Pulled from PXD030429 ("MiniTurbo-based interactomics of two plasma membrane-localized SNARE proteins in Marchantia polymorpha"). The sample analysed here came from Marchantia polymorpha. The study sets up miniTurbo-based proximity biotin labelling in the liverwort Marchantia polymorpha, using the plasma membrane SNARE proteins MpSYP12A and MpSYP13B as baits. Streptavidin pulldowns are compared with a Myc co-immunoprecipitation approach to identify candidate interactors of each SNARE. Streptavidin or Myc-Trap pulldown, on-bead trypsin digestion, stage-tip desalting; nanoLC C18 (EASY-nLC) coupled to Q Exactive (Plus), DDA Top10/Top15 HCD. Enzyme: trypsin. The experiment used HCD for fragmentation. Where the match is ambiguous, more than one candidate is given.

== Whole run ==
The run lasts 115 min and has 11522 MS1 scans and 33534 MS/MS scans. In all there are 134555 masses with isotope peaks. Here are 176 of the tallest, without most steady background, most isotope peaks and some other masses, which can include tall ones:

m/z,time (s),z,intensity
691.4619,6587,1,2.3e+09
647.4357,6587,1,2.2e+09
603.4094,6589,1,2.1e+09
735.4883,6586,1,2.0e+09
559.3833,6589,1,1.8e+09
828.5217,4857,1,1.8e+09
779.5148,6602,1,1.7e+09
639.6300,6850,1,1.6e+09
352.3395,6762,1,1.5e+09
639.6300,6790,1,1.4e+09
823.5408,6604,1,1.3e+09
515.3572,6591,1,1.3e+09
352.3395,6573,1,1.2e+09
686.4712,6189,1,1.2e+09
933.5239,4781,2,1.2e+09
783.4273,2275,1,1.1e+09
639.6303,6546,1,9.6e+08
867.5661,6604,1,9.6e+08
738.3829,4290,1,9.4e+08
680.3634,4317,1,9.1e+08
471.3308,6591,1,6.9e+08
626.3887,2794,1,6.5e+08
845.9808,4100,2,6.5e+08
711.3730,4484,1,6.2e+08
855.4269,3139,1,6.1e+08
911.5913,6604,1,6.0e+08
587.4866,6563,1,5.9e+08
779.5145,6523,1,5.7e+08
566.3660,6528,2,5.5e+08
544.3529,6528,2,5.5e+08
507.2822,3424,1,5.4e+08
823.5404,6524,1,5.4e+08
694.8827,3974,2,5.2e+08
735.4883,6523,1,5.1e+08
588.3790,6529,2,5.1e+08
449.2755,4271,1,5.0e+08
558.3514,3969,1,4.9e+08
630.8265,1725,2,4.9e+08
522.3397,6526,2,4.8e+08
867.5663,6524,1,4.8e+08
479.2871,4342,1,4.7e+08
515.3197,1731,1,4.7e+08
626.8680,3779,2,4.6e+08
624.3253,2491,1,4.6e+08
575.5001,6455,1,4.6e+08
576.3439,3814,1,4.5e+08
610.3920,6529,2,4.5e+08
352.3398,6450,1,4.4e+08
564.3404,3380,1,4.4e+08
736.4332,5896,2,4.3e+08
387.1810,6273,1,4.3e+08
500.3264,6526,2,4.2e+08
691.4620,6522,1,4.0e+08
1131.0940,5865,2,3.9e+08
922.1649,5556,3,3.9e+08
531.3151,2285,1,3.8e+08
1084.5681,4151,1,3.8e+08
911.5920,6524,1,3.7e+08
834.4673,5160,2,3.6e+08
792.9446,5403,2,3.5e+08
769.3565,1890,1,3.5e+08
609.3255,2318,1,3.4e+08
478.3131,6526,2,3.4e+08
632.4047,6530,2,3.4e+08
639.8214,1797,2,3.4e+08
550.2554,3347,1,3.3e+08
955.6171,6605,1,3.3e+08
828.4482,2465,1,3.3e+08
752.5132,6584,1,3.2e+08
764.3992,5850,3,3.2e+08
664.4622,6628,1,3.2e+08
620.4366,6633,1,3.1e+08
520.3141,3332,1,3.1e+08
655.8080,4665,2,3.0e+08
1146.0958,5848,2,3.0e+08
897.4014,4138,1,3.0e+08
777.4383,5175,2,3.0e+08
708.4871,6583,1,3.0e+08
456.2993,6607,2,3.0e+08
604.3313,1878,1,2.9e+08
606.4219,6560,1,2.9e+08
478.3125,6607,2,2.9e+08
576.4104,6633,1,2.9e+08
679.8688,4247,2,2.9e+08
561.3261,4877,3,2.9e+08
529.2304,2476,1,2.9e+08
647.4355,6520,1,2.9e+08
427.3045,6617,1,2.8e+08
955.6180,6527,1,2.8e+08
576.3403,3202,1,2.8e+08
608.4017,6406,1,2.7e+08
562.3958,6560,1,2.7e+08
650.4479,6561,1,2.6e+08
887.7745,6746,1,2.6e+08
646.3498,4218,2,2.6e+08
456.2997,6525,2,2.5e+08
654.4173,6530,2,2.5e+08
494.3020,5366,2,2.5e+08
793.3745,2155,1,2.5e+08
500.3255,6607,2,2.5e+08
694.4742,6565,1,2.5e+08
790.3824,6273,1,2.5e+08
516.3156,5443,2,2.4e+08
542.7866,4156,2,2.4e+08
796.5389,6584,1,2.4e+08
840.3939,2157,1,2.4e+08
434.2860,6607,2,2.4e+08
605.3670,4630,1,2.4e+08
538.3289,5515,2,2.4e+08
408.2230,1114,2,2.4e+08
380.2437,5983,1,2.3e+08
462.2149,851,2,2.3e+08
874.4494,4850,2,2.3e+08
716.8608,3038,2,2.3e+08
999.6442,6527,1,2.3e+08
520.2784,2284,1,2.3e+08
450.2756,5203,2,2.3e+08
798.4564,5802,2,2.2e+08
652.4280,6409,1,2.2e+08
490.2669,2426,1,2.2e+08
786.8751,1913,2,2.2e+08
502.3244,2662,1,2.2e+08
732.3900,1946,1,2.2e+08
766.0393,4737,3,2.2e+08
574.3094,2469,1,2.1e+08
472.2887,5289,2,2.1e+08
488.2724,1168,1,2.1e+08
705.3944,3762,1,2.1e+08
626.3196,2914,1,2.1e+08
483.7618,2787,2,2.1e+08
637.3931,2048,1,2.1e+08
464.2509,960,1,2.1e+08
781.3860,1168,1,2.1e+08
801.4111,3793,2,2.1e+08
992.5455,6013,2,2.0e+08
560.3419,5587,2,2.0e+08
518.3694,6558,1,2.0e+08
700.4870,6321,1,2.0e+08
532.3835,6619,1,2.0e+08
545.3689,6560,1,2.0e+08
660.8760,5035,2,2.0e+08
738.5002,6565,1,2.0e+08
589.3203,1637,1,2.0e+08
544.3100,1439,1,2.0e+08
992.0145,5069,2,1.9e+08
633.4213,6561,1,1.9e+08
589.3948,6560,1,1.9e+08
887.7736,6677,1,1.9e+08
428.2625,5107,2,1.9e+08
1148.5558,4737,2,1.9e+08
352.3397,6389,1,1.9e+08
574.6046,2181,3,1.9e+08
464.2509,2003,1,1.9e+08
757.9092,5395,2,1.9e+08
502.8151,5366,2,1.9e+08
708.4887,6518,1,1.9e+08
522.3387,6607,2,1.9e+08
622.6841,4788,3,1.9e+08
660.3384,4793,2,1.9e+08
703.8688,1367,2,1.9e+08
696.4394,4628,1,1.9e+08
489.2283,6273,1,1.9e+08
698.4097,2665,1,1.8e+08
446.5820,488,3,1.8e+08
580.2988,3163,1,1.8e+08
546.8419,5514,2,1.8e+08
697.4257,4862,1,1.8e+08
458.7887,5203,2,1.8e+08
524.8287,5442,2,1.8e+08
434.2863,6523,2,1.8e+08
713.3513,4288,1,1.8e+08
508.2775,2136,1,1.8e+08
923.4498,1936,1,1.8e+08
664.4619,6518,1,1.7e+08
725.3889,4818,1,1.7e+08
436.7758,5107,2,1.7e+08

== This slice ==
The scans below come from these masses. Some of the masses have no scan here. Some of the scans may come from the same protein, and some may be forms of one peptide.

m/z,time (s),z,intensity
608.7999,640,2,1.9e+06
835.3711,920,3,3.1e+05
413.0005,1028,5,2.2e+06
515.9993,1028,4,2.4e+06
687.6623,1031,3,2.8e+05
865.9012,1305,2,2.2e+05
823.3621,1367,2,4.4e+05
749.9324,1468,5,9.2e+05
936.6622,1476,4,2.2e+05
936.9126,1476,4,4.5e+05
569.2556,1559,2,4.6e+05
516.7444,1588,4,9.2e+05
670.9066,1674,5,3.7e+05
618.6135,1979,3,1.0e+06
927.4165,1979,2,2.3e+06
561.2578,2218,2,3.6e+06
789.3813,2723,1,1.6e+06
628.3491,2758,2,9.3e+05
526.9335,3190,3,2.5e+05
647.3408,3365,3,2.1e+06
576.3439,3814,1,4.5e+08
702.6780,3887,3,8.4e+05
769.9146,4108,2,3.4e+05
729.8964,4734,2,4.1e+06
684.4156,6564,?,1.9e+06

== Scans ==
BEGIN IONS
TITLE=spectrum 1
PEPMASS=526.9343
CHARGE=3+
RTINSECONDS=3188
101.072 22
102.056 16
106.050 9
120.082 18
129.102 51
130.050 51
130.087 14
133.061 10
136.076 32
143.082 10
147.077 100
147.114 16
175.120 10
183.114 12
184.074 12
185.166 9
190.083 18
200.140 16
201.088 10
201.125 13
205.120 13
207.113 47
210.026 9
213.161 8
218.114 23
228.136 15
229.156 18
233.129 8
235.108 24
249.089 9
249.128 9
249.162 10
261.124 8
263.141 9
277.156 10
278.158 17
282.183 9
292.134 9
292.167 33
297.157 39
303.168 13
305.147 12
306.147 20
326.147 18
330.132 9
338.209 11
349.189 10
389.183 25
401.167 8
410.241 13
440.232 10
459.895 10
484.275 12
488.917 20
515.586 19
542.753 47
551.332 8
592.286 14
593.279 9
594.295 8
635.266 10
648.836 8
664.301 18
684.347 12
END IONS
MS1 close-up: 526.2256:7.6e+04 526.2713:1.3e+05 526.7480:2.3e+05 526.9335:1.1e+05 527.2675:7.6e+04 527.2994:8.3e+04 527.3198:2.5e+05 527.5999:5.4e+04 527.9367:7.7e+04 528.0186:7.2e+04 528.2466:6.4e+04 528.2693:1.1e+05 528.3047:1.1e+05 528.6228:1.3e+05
Sequence: NPALVYEKADEMAK
Confidence: almost certain
Source protein: S1 motif domain-containing protein (AXG93_2909s1020, A0A176WBY4)
Assignments: 102.056 -> E immonium; 129.102 -> y1-H2O+; 130.087 -> y1-NH3+; 136.076 -> Y immonium; 147.114 -> y1+; 200.140 -> y2-H2O+; 201.125 -> y2-NH3+; 349.189 -> y3+; 488.917 -> y13+++; 542.753 -> y9++; 592.286 -> y10++; 648.836 -> y11++; 664.301 -> y6+; 684.347 -> y12++

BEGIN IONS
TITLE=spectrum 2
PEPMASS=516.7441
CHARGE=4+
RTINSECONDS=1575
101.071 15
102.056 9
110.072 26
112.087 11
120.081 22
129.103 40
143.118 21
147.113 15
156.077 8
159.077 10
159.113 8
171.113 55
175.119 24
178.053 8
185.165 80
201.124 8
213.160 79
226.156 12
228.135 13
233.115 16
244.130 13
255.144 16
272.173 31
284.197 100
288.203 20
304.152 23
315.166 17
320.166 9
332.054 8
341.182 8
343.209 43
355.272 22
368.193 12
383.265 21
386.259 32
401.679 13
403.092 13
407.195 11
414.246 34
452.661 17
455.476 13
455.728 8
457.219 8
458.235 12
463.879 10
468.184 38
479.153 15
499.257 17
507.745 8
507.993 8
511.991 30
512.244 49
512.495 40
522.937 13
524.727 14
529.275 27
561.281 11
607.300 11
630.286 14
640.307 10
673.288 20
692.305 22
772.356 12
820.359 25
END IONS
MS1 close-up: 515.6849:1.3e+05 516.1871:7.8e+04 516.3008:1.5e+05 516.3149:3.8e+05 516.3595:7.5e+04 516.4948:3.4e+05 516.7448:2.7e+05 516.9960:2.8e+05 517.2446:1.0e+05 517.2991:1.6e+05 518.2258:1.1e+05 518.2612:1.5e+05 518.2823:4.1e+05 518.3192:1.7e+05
Sequence: EDHDARNDLPKDQDAAPR isolated at M+1
Confidence: almost certain
Source protein: BHLH domain-containing protein (AXG93_1154s2110, A0A176WTB0)
Assignments: 101.071 -> Q immonium; 102.056 -> a1+; 110.072 -> H immonium; 112.087 -> R-NH3 immonium; 175.119 -> y1+; 255.144 -> y2-NH3+; 272.173 -> y2+; 320.166 -> y6-H2O++; 341.182 -> int PKD; 343.209 -> y3+; 414.246 -> y4+; 455.476 -> y16++++; 455.728 -> y16++++ iso1; 457.219 -> int DARN; 468.184 -> b8-H2O++; 479.153 -> b4-H2O+; 499.257 -> y9++; 511.991 -> p-H2O++++; 512.244 -> p-H2O++++ iso1; 512.495 -> p-H2O++++ iso2; 522.937 -> y14+++; 524.727 -> b9-H2O++; 529.275 -> y5+; 561.281 -> y15+++; 630.286 -> b17+++; 640.307 -> y6-NH3+; 772.356 -> y7+

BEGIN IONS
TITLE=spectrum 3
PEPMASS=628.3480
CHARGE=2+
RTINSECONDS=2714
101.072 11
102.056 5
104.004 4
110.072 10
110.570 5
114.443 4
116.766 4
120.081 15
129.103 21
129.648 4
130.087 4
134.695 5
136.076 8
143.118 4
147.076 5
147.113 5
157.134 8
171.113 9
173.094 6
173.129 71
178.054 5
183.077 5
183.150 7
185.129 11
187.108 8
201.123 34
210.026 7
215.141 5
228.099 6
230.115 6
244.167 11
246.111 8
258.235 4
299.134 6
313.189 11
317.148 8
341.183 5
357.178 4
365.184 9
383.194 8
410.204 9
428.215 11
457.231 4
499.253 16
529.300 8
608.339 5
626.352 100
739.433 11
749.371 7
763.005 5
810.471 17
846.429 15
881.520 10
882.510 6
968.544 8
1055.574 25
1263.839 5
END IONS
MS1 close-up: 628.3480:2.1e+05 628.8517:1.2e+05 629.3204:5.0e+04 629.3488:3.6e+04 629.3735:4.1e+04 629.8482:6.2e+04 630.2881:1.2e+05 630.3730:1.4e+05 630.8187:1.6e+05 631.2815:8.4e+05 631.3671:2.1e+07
Sequence: SISSAALPPSTPK
Confidence: almost certain
Source protein: BHLH domain-containing protein (AXG93_1154s2110, A0A176WTB0)
Assignments: 129.103 -> y1-H2O+; 130.087 -> y1-NH3+; 147.113 -> y1+; 157.134 -> int AL-CO; 173.129 -> a2+; 185.129 -> int AL; 201.123 -> b2+; 228.099 -> int SSA-H2O; 230.115 -> int SAA; 244.167 -> y2+; 246.111 -> int SSA; 317.148 -> int SSAA; 357.178 -> b4-H2O+; 383.194 -> int PPST; 428.215 -> b5-H2O+; 499.253 -> b6-H2O+; 529.300 -> y5+; 608.339 -> y6-H2O+; 626.352 -> y6+; 739.433 -> y7+; 810.471 -> y8+; 881.520 -> y9+; 968.544 -> y10+; 1055.574 -> y11+

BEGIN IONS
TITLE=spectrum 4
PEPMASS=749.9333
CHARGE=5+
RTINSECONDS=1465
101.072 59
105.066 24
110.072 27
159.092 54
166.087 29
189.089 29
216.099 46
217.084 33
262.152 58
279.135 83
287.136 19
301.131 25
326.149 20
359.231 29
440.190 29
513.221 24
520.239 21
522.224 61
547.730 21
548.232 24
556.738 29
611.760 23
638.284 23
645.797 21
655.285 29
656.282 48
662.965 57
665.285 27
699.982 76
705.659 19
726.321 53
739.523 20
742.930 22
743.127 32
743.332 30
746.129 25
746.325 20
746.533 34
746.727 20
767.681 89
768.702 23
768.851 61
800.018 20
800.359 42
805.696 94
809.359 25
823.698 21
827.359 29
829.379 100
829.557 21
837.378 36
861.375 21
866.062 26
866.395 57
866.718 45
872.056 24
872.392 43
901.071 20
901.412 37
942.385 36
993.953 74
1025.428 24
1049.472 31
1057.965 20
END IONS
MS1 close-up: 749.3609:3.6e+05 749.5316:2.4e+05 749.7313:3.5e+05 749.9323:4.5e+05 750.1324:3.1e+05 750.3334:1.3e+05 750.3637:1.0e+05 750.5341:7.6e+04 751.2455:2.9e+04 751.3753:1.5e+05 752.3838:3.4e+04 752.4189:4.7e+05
Sequence: STHNSQATDTSQANWQGQQHGSSAENSQQKEESR isolated at M+2
Confidence: highly likely
Source protein: BHLH domain-containing protein (AXG93_1154s2110, A0A176WTB0)
Assignments: 101.072 -> Q immonium; 110.072 -> H immonium; 159.092 -> W immonium; 189.089 -> b2+; 216.099 -> int SQ; 217.084 -> int TD; 262.152 -> y2+; 287.136 -> int SQA; 301.131 -> int NW; 326.149 -> b3+; 440.190 -> b4+; 513.221 -> b10-H2O++; 520.239 -> y4+; 522.224 -> b10++; 556.738 -> b11-H2O++; 655.285 -> b6+; 656.282 -> b13-H2O++; 662.965 -> y18+++; 665.285 -> b13++; 705.659 -> y19+++; 726.321 -> b7+; 746.129 -> p-NH3^5; 746.325 -> p-NH3^5 iso1; 746.533 -> p-NH3^5 iso2; 746.727 -> p-NH3^5 iso3; 767.681 -> y20+++; 768.851 -> y14++; 805.696 -> y21+++; 809.359 -> b8-H2O+; 827.359 -> b8+; 829.379 -> y22+++; 837.378 -> y15++; 872.056 -> y23+++; 872.392 -> y23+++ iso1; 901.071 -> y24+++; 901.412 -> y16++; 942.385 -> b9+; 993.953 -> y18++; 1025.428 -> b10-H2O+; 1049.472 -> y19-NH3++; 1057.965 -> y19++

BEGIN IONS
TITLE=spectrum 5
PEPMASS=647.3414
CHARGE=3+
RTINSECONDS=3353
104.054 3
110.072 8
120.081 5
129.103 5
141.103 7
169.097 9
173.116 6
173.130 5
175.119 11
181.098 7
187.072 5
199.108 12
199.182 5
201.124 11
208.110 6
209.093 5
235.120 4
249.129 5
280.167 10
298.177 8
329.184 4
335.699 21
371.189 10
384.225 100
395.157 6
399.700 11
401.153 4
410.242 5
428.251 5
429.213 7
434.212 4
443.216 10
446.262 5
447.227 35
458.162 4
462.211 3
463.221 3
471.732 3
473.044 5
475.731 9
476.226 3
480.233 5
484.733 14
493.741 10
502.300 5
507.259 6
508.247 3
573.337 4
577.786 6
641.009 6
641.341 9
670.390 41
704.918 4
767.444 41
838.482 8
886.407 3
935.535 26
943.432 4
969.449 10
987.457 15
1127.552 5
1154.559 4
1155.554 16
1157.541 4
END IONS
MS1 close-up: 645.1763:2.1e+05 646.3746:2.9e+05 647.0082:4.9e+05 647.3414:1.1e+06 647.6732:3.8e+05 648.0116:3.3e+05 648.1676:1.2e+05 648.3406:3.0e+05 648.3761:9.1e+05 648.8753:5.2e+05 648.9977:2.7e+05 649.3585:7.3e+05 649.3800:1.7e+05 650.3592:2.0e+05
Sequence: QPEGLPHGSTPAPPAVVER isolated at M+1
Confidence: highly likely
Source protein: BHLH domain-containing protein (AXG93_1154s2110, A0A176WTB0)
Assignments: 110.072 -> H immonium; 141.103 -> int PA-CO; 169.097 -> int PA; 175.119 -> y1+; 181.098 -> int TP-H2O; 187.072 -> int EG; 199.108 -> int TP; 208.110 -> b2-H2O+; 209.093 -> b2-NH3+; 235.120 -> int PH; 335.699 -> y6++; 371.189 -> b7-H2O++; 384.225 -> y7++; 395.157 -> b4-NH3+; 399.700 -> b8-H2O++; 443.216 -> b9-H2O++; 493.741 -> b10-H2O++; 502.300 -> y4+; 507.259 -> b5-H2O+; 508.247 -> b5-NH3+; 573.337 -> y5+; 577.786 -> b12-H2O++; 641.009 -> p-H2O+++; 641.341 -> p-H2O+++ iso1; 670.390 -> y6+; 767.444 -> y7+; 838.482 -> y8+; 886.407 -> b9-NH3+; 935.535 -> y9+; 987.457 -> b10-NH3+; 1154.559 -> b12-H2O+; 1155.554 -> b12-NH3+

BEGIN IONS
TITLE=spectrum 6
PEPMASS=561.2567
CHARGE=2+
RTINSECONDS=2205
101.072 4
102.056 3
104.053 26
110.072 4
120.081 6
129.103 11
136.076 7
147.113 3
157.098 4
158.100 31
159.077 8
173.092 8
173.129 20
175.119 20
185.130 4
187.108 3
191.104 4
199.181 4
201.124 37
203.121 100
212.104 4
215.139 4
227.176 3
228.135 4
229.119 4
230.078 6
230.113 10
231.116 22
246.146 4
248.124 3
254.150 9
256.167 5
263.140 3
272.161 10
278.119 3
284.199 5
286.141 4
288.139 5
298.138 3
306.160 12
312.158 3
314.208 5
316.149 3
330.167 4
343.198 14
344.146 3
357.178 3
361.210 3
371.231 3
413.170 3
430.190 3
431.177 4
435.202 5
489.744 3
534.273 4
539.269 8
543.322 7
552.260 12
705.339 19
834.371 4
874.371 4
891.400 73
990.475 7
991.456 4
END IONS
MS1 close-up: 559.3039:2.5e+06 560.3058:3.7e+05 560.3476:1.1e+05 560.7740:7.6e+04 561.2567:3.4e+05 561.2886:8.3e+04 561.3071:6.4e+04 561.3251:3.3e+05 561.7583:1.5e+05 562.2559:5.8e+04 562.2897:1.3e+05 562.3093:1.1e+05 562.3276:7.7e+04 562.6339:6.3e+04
Sequence: MVGEGNVEMR
Confidence: almost certain
Source protein: BHLH domain-containing protein (AXG93_1154s2110, A0A176WTB0)
Assignments: 102.056 -> E immonium; 104.053 -> M immonium; 129.103 -> int VG-CO; 157.098 -> int VG; 175.119 -> y1+; 201.124 -> int VE-CO; 203.121 -> a2+; 229.119 -> int VE; 231.116 -> b2+; 286.141 -> int VGE; 288.139 -> b3+; 306.160 -> y2+; 316.149 -> y5-NH3++; 435.202 -> y3+; 534.273 -> y4+; 552.260 -> p-H2O++; 705.339 -> y6+; 834.371 -> y7+; 874.371 -> y8-NH3+; 891.400 -> y8+; 990.475 -> y9+

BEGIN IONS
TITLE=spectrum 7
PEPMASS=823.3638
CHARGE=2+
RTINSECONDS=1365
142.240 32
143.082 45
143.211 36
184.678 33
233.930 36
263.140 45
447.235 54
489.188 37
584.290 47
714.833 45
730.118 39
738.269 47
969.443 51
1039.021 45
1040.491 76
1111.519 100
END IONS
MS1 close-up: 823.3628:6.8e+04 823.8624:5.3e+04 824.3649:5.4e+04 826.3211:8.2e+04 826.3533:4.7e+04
Sequence: SMMGQAAEQQHSQGR
Confidence: highly likely
Source protein: BHLH domain-containing protein (AXG93_1154s2110, A0A176WTB0)
Assignments: 143.082 -> int AA; 447.235 -> y4+; 584.290 -> y5+; 969.443 -> y8+; 1040.491 -> y9+; 1111.519 -> y10+

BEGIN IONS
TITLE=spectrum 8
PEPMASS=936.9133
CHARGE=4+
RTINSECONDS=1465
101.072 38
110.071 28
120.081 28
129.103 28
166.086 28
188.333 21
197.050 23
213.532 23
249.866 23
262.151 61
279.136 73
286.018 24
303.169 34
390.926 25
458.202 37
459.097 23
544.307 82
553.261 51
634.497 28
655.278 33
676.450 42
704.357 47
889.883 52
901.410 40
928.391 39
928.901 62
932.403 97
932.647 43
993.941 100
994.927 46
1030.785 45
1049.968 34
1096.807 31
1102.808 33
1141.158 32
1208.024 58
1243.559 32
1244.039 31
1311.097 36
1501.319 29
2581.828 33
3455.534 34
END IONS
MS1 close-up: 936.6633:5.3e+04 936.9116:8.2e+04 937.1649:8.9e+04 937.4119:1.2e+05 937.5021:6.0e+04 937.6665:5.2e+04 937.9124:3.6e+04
Sequence: STHNSQATDTSQANWQGQQHGSSAENSQQKEESR isolated at M+1
Confidence: about even
Source protein: BHLH domain-containing protein (AXG93_1154s2110, A0A176WTB0), if the peptide is right
Assignments: 101.072 -> Q immonium; 110.071 -> H immonium; 262.151 -> y2+; 458.202 -> int NSQQ; 553.261 -> y9++; 655.278 -> b6+; 901.410 -> y16++; 932.403 -> p-NH3++++; 932.647 -> p-NH3++++ iso1; 993.941 -> y18++; 1208.024 -> y21++; 1243.559 -> y22++

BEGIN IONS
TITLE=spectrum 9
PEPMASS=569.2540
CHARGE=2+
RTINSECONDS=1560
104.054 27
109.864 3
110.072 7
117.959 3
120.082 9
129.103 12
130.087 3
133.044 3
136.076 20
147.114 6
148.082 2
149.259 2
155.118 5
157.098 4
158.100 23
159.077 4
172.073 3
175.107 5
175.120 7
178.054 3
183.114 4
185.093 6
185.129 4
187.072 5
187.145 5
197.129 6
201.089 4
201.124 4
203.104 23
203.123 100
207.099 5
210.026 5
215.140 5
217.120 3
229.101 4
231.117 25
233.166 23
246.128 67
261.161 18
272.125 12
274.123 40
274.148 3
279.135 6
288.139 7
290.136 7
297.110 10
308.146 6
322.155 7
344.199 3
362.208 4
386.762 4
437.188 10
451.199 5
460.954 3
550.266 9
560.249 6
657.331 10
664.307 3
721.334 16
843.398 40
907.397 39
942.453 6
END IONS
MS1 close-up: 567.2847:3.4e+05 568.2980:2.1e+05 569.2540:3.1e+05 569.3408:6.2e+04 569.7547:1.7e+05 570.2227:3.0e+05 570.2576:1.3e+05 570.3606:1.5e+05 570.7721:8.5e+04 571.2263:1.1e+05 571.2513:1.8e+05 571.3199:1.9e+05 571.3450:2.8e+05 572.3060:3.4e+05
Compared with scan 6, the neutral mass is about 15.99 Da heavier. Shared peaks include that scan's b2+, b3+ and y1+. Shifted by that mass: scan 6's y2+ to 322.155, y3+ to 451.199, y4+ to 550.266, y6+ to 721.334, y8+ to 907.397.
Sequence: MVGEGNVEM(+15.99)R
Confidence: almost certain
Source protein: BHLH domain-containing protein (AXG93_1154s2110, A0A176WTB0)
Assignments: 104.054 -> M immonium; 175.120 -> y1+; 203.123 -> a2+; 231.117 -> b2+; 288.139 -> b3+; 322.155 -> y2+; 451.199 -> y3+; 550.266 -> y4+; 560.249 -> p-H2O++; 657.331 -> y6-CH4SO+; 664.307 -> y5+; 721.334 -> y6+; 843.398 -> y8-CH4SO+; 907.397 -> y8+

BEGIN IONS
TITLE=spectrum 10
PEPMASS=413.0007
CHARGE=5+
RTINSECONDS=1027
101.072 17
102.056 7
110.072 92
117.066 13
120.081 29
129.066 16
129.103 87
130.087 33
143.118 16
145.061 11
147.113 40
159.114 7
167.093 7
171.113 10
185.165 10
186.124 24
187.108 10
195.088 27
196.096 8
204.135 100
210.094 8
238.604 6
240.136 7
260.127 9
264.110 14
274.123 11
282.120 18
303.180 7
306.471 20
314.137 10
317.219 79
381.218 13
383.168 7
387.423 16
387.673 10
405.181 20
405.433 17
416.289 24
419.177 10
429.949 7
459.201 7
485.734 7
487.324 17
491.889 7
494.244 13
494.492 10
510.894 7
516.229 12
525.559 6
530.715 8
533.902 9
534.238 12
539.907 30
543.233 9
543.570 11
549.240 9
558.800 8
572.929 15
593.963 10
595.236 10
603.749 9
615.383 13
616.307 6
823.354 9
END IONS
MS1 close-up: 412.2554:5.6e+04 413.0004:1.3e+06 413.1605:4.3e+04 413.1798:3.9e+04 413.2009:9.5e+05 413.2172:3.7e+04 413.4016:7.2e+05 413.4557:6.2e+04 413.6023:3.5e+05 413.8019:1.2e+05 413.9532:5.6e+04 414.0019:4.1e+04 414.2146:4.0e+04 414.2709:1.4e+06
Sequence: SGHHGASSSHDEKEGAAVLGK
Confidence: almost certain
Source protein: BHLH domain-containing protein (AXG93_1154s2110, A0A176WTB0)
Assignments: 101.072 -> int GA-CO; 102.056 -> E immonium; 110.072 -> H immonium; 117.066 -> a2+; 129.066 -> int GA; 129.103 -> y1-H2O+; 130.087 -> y1-NH3+; 143.118 -> int AV-CO; 145.061 -> b2+; 147.113 -> y1+; 159.114 -> y3++; 167.093 -> int GH-CO; 171.113 -> int AV; 186.124 -> y2-H2O+; 187.108 -> y2-NH3+; 195.088 -> int GH; 204.135 -> y2+; 210.094 -> b4++; 238.604 -> b5++; 264.110 -> b3-H2O+; 274.123 -> b6++; 282.120 -> b3+; 317.219 -> y3+; 416.289 -> y4+; 419.177 -> b4+; 487.324 -> y5+; 525.559 -> b16+++; 530.715 -> b11++; 549.240 -> b17+++; 558.800 -> y11++; 593.963 -> y18+++; 595.236 -> b12++; 615.383 -> y7+; 823.354 -> b17++

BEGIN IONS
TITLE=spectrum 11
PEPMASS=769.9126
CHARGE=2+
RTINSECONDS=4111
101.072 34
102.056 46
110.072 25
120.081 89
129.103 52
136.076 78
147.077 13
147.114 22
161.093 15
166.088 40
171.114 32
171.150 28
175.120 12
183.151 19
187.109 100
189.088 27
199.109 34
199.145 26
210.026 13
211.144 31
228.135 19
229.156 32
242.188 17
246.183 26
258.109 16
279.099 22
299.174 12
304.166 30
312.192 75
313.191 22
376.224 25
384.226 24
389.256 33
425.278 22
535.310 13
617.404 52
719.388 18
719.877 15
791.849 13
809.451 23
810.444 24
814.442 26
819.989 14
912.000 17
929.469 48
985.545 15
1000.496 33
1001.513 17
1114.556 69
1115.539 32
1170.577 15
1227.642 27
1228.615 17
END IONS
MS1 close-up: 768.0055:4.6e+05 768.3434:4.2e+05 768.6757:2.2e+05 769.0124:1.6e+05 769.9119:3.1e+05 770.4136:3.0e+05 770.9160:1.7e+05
Sequence: TPLLNADLEAQTPR
Confidence: almost certain
Source protein: Uncharacterized protein (AXG93_4343s1510, A0A176VVR0)
Assignments: 101.072 -> Q immonium; 102.056 -> E immonium; 171.114 -> a2+; 175.120 -> y1+; 199.109 -> b2+; 299.174 -> int LNA; 312.192 -> b3+; 425.278 -> b4+; 719.388 -> y13++; 814.442 -> y7+; 929.469 -> y8+; 1000.496 -> y9+; 1114.556 -> y10+; 1227.642 -> y11+

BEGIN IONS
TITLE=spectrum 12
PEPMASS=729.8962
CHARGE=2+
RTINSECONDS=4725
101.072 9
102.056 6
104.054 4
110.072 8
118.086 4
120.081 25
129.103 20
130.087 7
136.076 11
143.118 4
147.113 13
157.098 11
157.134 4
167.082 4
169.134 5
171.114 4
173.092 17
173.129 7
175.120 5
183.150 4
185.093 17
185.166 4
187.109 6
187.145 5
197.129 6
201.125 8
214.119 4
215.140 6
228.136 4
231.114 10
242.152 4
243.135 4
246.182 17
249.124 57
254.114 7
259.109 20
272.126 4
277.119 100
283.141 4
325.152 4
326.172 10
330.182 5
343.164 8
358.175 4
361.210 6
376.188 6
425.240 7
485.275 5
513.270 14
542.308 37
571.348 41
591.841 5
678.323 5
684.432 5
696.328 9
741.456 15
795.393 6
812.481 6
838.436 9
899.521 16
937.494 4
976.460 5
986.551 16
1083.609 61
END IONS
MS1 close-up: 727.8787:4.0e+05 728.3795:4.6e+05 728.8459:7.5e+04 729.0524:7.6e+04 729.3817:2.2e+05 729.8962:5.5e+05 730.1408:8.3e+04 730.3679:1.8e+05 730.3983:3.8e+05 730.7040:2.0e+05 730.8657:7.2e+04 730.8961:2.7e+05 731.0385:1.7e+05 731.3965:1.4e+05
Sequence: EFVPSSAGLPIDVK
Confidence: almost certain
Source protein: BHLH domain-containing protein (AXG93_1154s2110, A0A176WTB0)
Assignments: 102.056 -> a1+; 120.081 -> F immonium; 129.103 -> y1-H2O+; 130.087 -> y1-NH3+; 143.118 -> int GL-CO; 147.113 -> y1+; 157.098 -> int PS-CO; 167.082 -> int PS-H2O; 169.134 -> int VP-CO; 171.114 -> int GL; 185.093 -> int PS; 197.129 -> int VP; 242.152 -> int AGL; 246.182 -> y2+; 249.124 -> a2+; 254.114 -> int PSS-H2O; 259.109 -> b2-H2O+; 272.126 -> int PSS; 277.119 -> b2+; 326.172 -> int PID; 343.164 -> int PSSA; 358.175 -> b3-H2O+; 361.210 -> y3+; 376.188 -> b3+; 425.240 -> int PIDV; 513.270 -> int PSSAGL; 542.308 -> y11++; 571.348 -> y5+; 591.841 -> y12++; 684.432 -> y6+; 741.456 -> y7+; 899.521 -> y9+; 986.551 -> y10+; 1083.609 -> y11+

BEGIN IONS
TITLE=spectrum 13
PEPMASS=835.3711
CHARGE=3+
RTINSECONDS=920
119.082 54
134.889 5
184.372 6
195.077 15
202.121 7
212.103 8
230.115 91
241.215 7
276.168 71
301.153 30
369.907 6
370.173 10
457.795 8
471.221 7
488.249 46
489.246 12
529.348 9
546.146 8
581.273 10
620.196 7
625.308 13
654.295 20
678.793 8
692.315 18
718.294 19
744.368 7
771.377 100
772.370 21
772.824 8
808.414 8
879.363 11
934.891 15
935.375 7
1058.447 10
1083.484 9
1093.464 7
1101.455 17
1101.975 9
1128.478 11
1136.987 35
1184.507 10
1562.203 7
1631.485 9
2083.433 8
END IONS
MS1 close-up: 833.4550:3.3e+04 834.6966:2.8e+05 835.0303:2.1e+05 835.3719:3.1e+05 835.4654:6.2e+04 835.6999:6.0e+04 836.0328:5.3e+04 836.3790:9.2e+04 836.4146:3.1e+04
Sequence: TQASTQQSQGEGDTSDQQHPDTR isolated at M+2
Confidence: highly likely
Source protein: BHLH domain-containing protein (AXG93_1154s2110, A0A176WTB0)
Assignments: 202.121 -> a2+; 212.103 -> b2-H2O+; 230.115 -> b2+; 276.168 -> y2+; 301.153 -> b3+; 370.173 -> b4-H2O+; 471.221 -> b5-H2O+; 488.249 -> y4+; 625.308 -> y5+; 678.793 -> y12++; 879.363 -> y16++; 934.891 -> y17-NH3++; 1083.484 -> y9+; 1101.455 -> y20++; 1128.478 -> b11-H2O+; 1136.987 -> y21++

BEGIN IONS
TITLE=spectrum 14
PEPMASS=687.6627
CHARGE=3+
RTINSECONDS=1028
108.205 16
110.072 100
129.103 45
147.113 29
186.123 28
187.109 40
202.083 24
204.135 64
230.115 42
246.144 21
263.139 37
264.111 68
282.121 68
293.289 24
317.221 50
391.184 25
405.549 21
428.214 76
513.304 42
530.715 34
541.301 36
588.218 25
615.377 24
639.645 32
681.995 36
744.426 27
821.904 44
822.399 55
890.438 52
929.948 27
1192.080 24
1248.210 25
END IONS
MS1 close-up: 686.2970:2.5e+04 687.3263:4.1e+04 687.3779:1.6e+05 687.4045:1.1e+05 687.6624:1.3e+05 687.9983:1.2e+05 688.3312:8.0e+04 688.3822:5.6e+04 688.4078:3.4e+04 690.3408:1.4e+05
The same neutral mass as scan 10, at another charge and at about the same time. Shared peaks include scan 10's b3+, b11++, y1+, y2+, y3+ and y7+.
Sequence: SGHHGASSSHDEKEGAAVLGK
Confidence: highly likely
Source protein: BHLH domain-containing protein (AXG93_1154s2110, A0A176WTB0)
Assignments: 110.072 -> H immonium; 129.103 -> y1-H2O+; 147.113 -> y1+; 186.123 -> y2-H2O+; 187.109 -> y2-NH3+; 204.135 -> y2+; 264.111 -> b3-H2O+; 282.121 -> b3+; 317.221 -> y3+; 530.715 -> b11++; 615.377 -> y7+; 639.645 -> y19+++; 681.995 -> p-NH3+++; 744.426 -> y8+; 821.904 -> y17++; 822.399 -> y17++ iso1; 890.438 -> y18++

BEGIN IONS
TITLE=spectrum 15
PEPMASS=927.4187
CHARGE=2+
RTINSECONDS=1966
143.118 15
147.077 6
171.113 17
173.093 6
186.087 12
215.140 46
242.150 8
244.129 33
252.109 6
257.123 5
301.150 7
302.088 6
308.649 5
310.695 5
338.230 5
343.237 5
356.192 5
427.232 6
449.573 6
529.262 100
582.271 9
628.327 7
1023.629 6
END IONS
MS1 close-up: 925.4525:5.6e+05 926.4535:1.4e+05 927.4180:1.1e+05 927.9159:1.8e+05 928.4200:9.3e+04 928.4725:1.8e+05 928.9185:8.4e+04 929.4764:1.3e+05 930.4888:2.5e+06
Sequence: AVANADENGSTELSHNPQ
Confidence: highly likely
Source protein: BHLH domain-containing protein (AXG93_1154s2110, A0A176WTB0)
Assignments: 143.118 -> a2+; 147.077 -> y1+; 171.113 -> b2+; 242.150 -> b3+; 244.129 -> y2+; 257.123 -> int ANA; 356.192 -> b4+; 427.232 -> b5+

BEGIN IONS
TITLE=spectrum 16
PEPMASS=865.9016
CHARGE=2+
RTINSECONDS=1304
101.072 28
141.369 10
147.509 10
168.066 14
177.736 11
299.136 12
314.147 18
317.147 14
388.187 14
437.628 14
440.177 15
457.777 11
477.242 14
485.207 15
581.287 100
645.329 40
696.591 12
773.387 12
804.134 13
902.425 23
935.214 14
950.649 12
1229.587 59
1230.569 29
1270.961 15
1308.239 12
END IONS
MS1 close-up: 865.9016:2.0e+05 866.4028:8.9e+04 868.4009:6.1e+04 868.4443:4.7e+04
Sequence: TSQANPTEEQPAGSASR
Confidence: highly likely
Source protein: Tify domain-containing protein (AXG93_2675s1360, A0A176VQY3)
Assignments: 101.072 -> Q immonium; 299.136 -> b3-H2O+; 314.147 -> int QAN; 317.147 -> b3+; 388.187 -> b4+; 477.242 -> y5+; 485.207 -> b5-NH3+; 645.329 -> y7+; 773.387 -> y8+; 902.425 -> y9+; 1229.587 -> y12+

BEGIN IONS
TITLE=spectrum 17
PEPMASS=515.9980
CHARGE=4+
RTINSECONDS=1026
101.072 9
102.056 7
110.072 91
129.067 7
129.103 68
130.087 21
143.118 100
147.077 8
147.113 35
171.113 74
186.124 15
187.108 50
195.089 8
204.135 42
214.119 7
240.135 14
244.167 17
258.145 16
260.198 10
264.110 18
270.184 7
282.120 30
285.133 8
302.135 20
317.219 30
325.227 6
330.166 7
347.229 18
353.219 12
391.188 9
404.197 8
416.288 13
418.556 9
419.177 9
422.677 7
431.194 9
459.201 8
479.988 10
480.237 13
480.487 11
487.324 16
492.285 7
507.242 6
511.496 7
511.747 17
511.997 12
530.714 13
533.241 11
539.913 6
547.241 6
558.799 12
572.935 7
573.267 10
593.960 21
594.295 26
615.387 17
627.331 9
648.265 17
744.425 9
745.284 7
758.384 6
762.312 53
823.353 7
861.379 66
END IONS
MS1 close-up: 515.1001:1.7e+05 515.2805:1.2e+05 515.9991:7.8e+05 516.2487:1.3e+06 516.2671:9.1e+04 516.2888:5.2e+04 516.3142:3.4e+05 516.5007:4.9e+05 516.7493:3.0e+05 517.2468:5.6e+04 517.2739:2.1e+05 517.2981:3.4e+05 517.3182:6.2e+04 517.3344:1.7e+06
The same neutral mass as scan 14, in a different charge state and at about the same time. Shared peaks include scan 14's b3+, b11++, y1+, y2+, y3+, y7+ and y8+.
Sequence: SGHHGASSSHDEKEGAAVLGK
Confidence: almost certain
Source protein: BHLH domain-containing protein (AXG93_1154s2110, A0A176WTB0)
Assignments: 101.072 -> int GA-CO; 102.056 -> E immonium; 110.072 -> H immonium; 129.067 -> int GA; 129.103 -> y1-H2O+; 130.087 -> y1-NH3+; 143.118 -> int AV-CO; 147.113 -> y1+; 171.113 -> int AV; 186.124 -> y2-H2O+; 187.108 -> y2-NH3+; 195.089 -> int GH; 204.135 -> y2+; 240.135 -> int EK-H2O; 244.167 -> y5++; 258.145 -> int EK; 264.110 -> b3-H2O+; 270.184 -> int VLG; 282.120 -> b3+; 317.219 -> y3+; 391.188 -> a4+; 416.288 -> y4+; 418.556 -> y12+++; 419.177 -> b4+; 479.988 -> y19++++; 480.237 -> y19++++ iso1; 480.487 -> y19++++ iso2; 487.324 -> y5+; 492.285 -> y10-H2O++; 511.496 -> p-H2O++++; 511.747 -> p-NH3++++; 511.997 -> p-NH3++++ iso1; 530.714 -> b11++; 547.241 -> b6+; 558.799 -> y11++; 593.960 -> y18+++; 594.295 -> y18+++ iso1; 615.387 -> y7+; 627.331 -> y12++; 744.425 -> y8+; 823.353 -> b17++

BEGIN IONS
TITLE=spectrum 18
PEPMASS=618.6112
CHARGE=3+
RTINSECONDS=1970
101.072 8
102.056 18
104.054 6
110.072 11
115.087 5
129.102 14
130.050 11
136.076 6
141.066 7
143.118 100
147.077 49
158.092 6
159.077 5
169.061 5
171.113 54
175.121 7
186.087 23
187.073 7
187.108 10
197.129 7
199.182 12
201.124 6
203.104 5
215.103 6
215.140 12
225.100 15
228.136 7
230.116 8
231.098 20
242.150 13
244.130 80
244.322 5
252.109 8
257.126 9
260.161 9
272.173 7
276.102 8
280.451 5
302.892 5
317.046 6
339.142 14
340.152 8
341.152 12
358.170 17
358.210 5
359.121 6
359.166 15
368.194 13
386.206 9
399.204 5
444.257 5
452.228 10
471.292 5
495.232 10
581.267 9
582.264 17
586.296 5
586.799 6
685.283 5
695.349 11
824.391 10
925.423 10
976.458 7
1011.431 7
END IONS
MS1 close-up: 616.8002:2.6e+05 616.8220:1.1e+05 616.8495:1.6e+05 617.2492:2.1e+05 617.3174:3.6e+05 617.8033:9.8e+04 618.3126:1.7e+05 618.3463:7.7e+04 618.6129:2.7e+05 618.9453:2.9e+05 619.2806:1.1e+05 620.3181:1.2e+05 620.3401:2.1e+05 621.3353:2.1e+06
Same neutral mass as scan 15, at another charge and at about the same time. The peaks in common include that scan's b2+, b3+, y1+ and y2+.
Sequence: AVANADENGSTELSHNPQ
Confidence: almost certain
Source protein: BHLH domain-containing protein (AXG93_1154s2110, A0A176WTB0)
Assignments: 101.072 -> Q immonium; 102.056 -> E immonium; 110.072 -> H immonium; 130.050 -> y1-NH3+; 143.118 -> a2+; 147.077 -> y1+; 158.092 -> int AN-CO; 159.077 -> int AD-CO; 171.113 -> b2+; 186.087 -> int AN; 187.073 -> int AD; 201.124 -> int LS; 203.104 -> int TE-CO; 225.100 -> int SH; 231.098 -> int TE; 242.150 -> b3+; 244.130 -> y2+; 252.109 -> int HN; 257.126 -> int ANA; 339.142 -> int SHN; 358.170 -> y3+; 359.121 -> int DEN; 452.228 -> int LSHN; 495.232 -> y4+; 582.264 -> y5+; 695.349 -> y6+; 824.391 -> y7+

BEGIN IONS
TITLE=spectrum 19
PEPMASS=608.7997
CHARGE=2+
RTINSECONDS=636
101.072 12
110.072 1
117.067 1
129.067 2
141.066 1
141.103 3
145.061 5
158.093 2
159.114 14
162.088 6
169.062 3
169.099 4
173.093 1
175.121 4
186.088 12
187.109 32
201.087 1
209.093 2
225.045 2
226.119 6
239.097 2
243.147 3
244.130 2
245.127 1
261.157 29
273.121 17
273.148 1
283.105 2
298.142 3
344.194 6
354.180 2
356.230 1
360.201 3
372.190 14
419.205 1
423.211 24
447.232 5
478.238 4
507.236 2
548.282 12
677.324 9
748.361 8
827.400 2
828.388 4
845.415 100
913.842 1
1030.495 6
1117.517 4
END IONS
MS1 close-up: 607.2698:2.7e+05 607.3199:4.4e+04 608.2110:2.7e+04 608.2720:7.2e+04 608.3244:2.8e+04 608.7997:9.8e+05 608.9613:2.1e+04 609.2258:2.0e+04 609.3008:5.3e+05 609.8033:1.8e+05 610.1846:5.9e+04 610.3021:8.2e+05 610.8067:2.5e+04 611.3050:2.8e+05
Sequence: VSGQPAETSGQR
Confidence: almost certain
Source protein: BHLH domain-containing protein (AXG93_1154s2110, A0A176WTB0)
Assignments: 101.072 -> Q immonium; 117.067 -> int SG-CO; 145.061 -> int SG; 158.093 -> y1-NH3+; 159.114 -> a2+; 169.099 -> b2-H2O+; 173.093 -> int AE-CO; 175.121 -> y1+; 186.088 -> int GQ; 187.109 -> b2+; 201.087 -> int AE; 226.119 -> b3-H2O+; 244.130 -> b3+; 273.121 -> int SGQ; 298.142 -> int PAE; 344.194 -> a4+; 354.180 -> b4-H2O+; 360.201 -> y3+; 372.190 -> b4+; 423.211 -> y8++; 447.232 -> y4+; 478.238 -> y9-H2O++; 507.236 -> y10-NH3++; 548.282 -> y5+; 677.324 -> y6+; 748.361 -> y7+; 827.400 -> y8-H2O+; 828.388 -> y8-NH3+; 845.415 -> y8+; 1030.495 -> y10+

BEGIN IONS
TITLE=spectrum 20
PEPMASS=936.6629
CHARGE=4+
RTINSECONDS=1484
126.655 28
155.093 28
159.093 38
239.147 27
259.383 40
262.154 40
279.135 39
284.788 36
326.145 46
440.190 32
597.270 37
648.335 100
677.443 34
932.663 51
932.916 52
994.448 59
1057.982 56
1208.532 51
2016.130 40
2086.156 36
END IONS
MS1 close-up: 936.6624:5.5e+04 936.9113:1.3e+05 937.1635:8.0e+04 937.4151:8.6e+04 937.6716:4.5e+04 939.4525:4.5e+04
Sequence: STHNSQATDTSQANWQGQQHGSSAENSQQKEESR
Confidence: about even
Source protein: BHLH domain-containing protein (AXG93_1154s2110, A0A176WTB0), if the peptide is right
Assignments: 159.093 -> W immonium; 262.154 -> y2+; 326.145 -> b3+; 440.190 -> b4+; 648.335 -> y5+; 1057.982 -> y19++

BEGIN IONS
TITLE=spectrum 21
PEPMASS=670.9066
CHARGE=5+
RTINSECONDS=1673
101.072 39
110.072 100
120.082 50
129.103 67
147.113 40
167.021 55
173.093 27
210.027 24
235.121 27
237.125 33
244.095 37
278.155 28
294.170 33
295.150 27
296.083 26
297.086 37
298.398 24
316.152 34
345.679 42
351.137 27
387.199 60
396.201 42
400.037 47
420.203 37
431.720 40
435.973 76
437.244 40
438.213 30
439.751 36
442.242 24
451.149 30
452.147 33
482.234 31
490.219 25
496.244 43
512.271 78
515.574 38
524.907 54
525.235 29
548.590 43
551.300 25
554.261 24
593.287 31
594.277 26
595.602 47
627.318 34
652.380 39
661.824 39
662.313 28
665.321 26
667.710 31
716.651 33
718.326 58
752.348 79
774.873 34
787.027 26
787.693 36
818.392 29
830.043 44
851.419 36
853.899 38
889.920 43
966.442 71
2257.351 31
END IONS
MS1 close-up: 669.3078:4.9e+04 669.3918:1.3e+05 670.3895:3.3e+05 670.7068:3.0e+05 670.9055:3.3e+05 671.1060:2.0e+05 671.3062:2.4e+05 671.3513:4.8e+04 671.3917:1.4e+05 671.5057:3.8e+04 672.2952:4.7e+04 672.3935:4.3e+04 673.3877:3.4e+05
Sequence: HRHGTTTAEDTGNGHAASFTDDQSNTKPHMK isolated at M+1
Confidence: highly likely
Source protein: BHLH domain-containing protein (AXG93_1154s2110, A0A176WTB0)
Assignments: 101.072 -> Q immonium; 110.072 -> H immonium; 120.082 -> F immonium; 129.103 -> y1-H2O+; 147.113 -> y1+; 278.155 -> y2+; 294.170 -> b2+; 295.150 -> b5++; 345.679 -> b6++; 387.199 -> b7-H2O++; 396.201 -> b7++; 431.720 -> b8++; 496.244 -> b9++; 512.271 -> y4+; 524.907 -> b15+++; 548.590 -> b16+++; 593.287 -> y10++; 718.326 -> b14++; 774.873 -> y13++; 787.027 -> y22+++; 818.392 -> y14++; 830.043 -> y23+++; 853.899 -> y15++; 966.442 -> b19-NH3++

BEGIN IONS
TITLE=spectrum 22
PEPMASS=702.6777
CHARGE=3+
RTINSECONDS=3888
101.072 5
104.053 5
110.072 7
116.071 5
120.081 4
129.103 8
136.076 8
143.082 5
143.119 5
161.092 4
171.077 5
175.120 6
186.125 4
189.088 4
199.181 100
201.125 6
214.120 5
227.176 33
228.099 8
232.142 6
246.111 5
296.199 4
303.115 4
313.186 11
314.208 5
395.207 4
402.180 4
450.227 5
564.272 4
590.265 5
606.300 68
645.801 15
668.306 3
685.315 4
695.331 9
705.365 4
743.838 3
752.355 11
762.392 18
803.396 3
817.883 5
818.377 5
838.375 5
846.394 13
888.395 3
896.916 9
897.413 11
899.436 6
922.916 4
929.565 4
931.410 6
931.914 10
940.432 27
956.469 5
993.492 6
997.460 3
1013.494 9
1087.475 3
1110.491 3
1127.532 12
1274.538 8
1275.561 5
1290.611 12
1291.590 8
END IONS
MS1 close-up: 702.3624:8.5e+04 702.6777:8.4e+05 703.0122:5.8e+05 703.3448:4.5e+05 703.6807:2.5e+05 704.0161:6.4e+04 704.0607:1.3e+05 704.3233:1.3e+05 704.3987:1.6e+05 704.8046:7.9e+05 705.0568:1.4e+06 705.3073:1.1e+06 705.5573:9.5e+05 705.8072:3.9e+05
Sequence: LLSTGMNVYNGGHGVPNYGR
Confidence: almost certain
Source protein: BHLH domain-containing protein (AXG93_1154s2110, A0A176WTB0)
Assignments: 104.053 -> M immonium; 110.072 -> H immonium; 136.076 -> Y immonium; 161.092 -> int ST-CO; 171.077 -> int ST-H2O; 175.120 -> y1+; 186.125 -> int NV-CO; 189.088 -> int ST; 199.181 -> a2+; 201.125 -> int LS; 214.120 -> int NV; 227.176 -> b2+; 232.142 -> y2+; 296.199 -> b3-H2O+; 303.115 -> int GMN; 314.208 -> b3+; 395.207 -> y3+; 402.180 -> int GMNV; 450.227 -> y8++; 564.272 -> y11++; 606.300 -> y5+; 645.801 -> y12++; 695.331 -> y13++; 705.365 -> y6+; 743.838 -> y14-NH3++; 752.355 -> y14++; 762.392 -> y7+; 817.883 -> y15++; 818.377 -> y15++ iso1; 846.394 -> y16++; 888.395 -> y17-NH3++; 896.916 -> y17++; 897.413 -> y17++ iso1; 899.436 -> y8+; 931.410 -> y18-H2O++; 931.914 -> y18-NH3++; 940.432 -> y18++; 956.469 -> y9+; 1013.494 -> y10+; 1110.491 -> y11-NH3+; 1127.532 -> y11+; 1290.611 -> y12+

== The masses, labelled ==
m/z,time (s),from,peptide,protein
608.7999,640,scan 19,VSGQPAETSGQR,BHLH domain-containing protein (A0A176WTB0)
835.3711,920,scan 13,TQASTQQSQGEGDTSDQQHPDTR isolated at M+2,BHLH domain-containing protein (A0A176WTB0)
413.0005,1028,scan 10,SGHHGASSSHDEKEGAAVLGK,BHLH domain-containing protein (A0A176WTB0)
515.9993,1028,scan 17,SGHHGASSSHDEKEGAAVLGK,BHLH domain-containing protein (A0A176WTB0)
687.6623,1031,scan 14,SGHHGASSSHDEKEGAAVLGK,BHLH domain-containing protein (A0A176WTB0)
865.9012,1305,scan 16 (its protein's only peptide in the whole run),TSQANPTEEQPAGSASR,Tify domain-containing protein (A0A176VQY3) (rests on one peptide)
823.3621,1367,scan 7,SMMGQAAEQQHSQGR,BHLH domain-containing protein (A0A176WTB0)
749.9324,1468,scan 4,STHNSQATDTSQANWQGQQHGSSAENSQQKEESR isolated at M+2,BHLH domain-containing protein (A0A176WTB0)
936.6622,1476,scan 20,STHNSQATDTSQANWQGQQHGSSAENSQQKEESR (uncertain),"BHLH domain-containing protein (A0A176WTB0), if the peptide is right"
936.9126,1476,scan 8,STHNSQATDTSQANWQGQQHGSSAENSQQKEESR isolated at M+1 (uncertain),"BHLH domain-containing protein (A0A176WTB0), if the peptide is right"
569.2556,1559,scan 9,MVGEGNVEM(+15.99)R,BHLH domain-containing protein (A0A176WTB0)
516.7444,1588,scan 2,EDHDARNDLPKDQDAAPR isolated at M+1,BHLH domain-containing protein (A0A176WTB0)
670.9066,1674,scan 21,HRHGTTTAEDTGNGHAASFTDDQSNTKPHMK isolated at M+1,BHLH domain-containing protein (A0A176WTB0)
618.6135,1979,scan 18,AVANADENGSTELSHNPQ,BHLH domain-containing protein (A0A176WTB0)
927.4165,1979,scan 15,AVANADENGSTELSHNPQ,BHLH domain-containing protein (A0A176WTB0)
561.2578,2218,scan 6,MVGEGNVEMR,BHLH domain-containing protein (A0A176WTB0)
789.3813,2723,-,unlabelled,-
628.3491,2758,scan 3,SISSAALPPSTPK,BHLH domain-containing protein (A0A176WTB0)
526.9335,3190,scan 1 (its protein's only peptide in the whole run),NPALVYEKADEMAK,S1 motif domain-containing protein (A0A176WBY4) (rests on one peptide)
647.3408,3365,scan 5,QPEGLPHGSTPAPPAVVER isolated at M+1,BHLH domain-containing protein (A0A176WTB0)
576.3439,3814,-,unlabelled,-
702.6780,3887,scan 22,LLSTGMNVYNGGHGVPNYGR,BHLH domain-containing protein (A0A176WTB0)
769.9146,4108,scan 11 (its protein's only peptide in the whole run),TPLLNADLEAQTPR,Uncharacterized protein (A0A176VVR0) (rests on one peptide)
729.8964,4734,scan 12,EFVPSSAGLPIDVK,BHLH domain-containing protein (A0A176WTB0)
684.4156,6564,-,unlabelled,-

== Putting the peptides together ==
- Scans 2, 3, 4, 5, 6, 7, 9, 10, 12, 13, 14, 15, 17, 18, 19, 21 and 22: 13 peptides of BHLH domain-containing protein (AXG93_1154s2110, A0A176WTB0). These scans cover residues 62-76, 161-199, 215-224, 240-257, 494-507, 520-537, 542-562, 636-689, 702-735 and 793-817 of its 850 residues. Scans 8 and 20 may belong here too.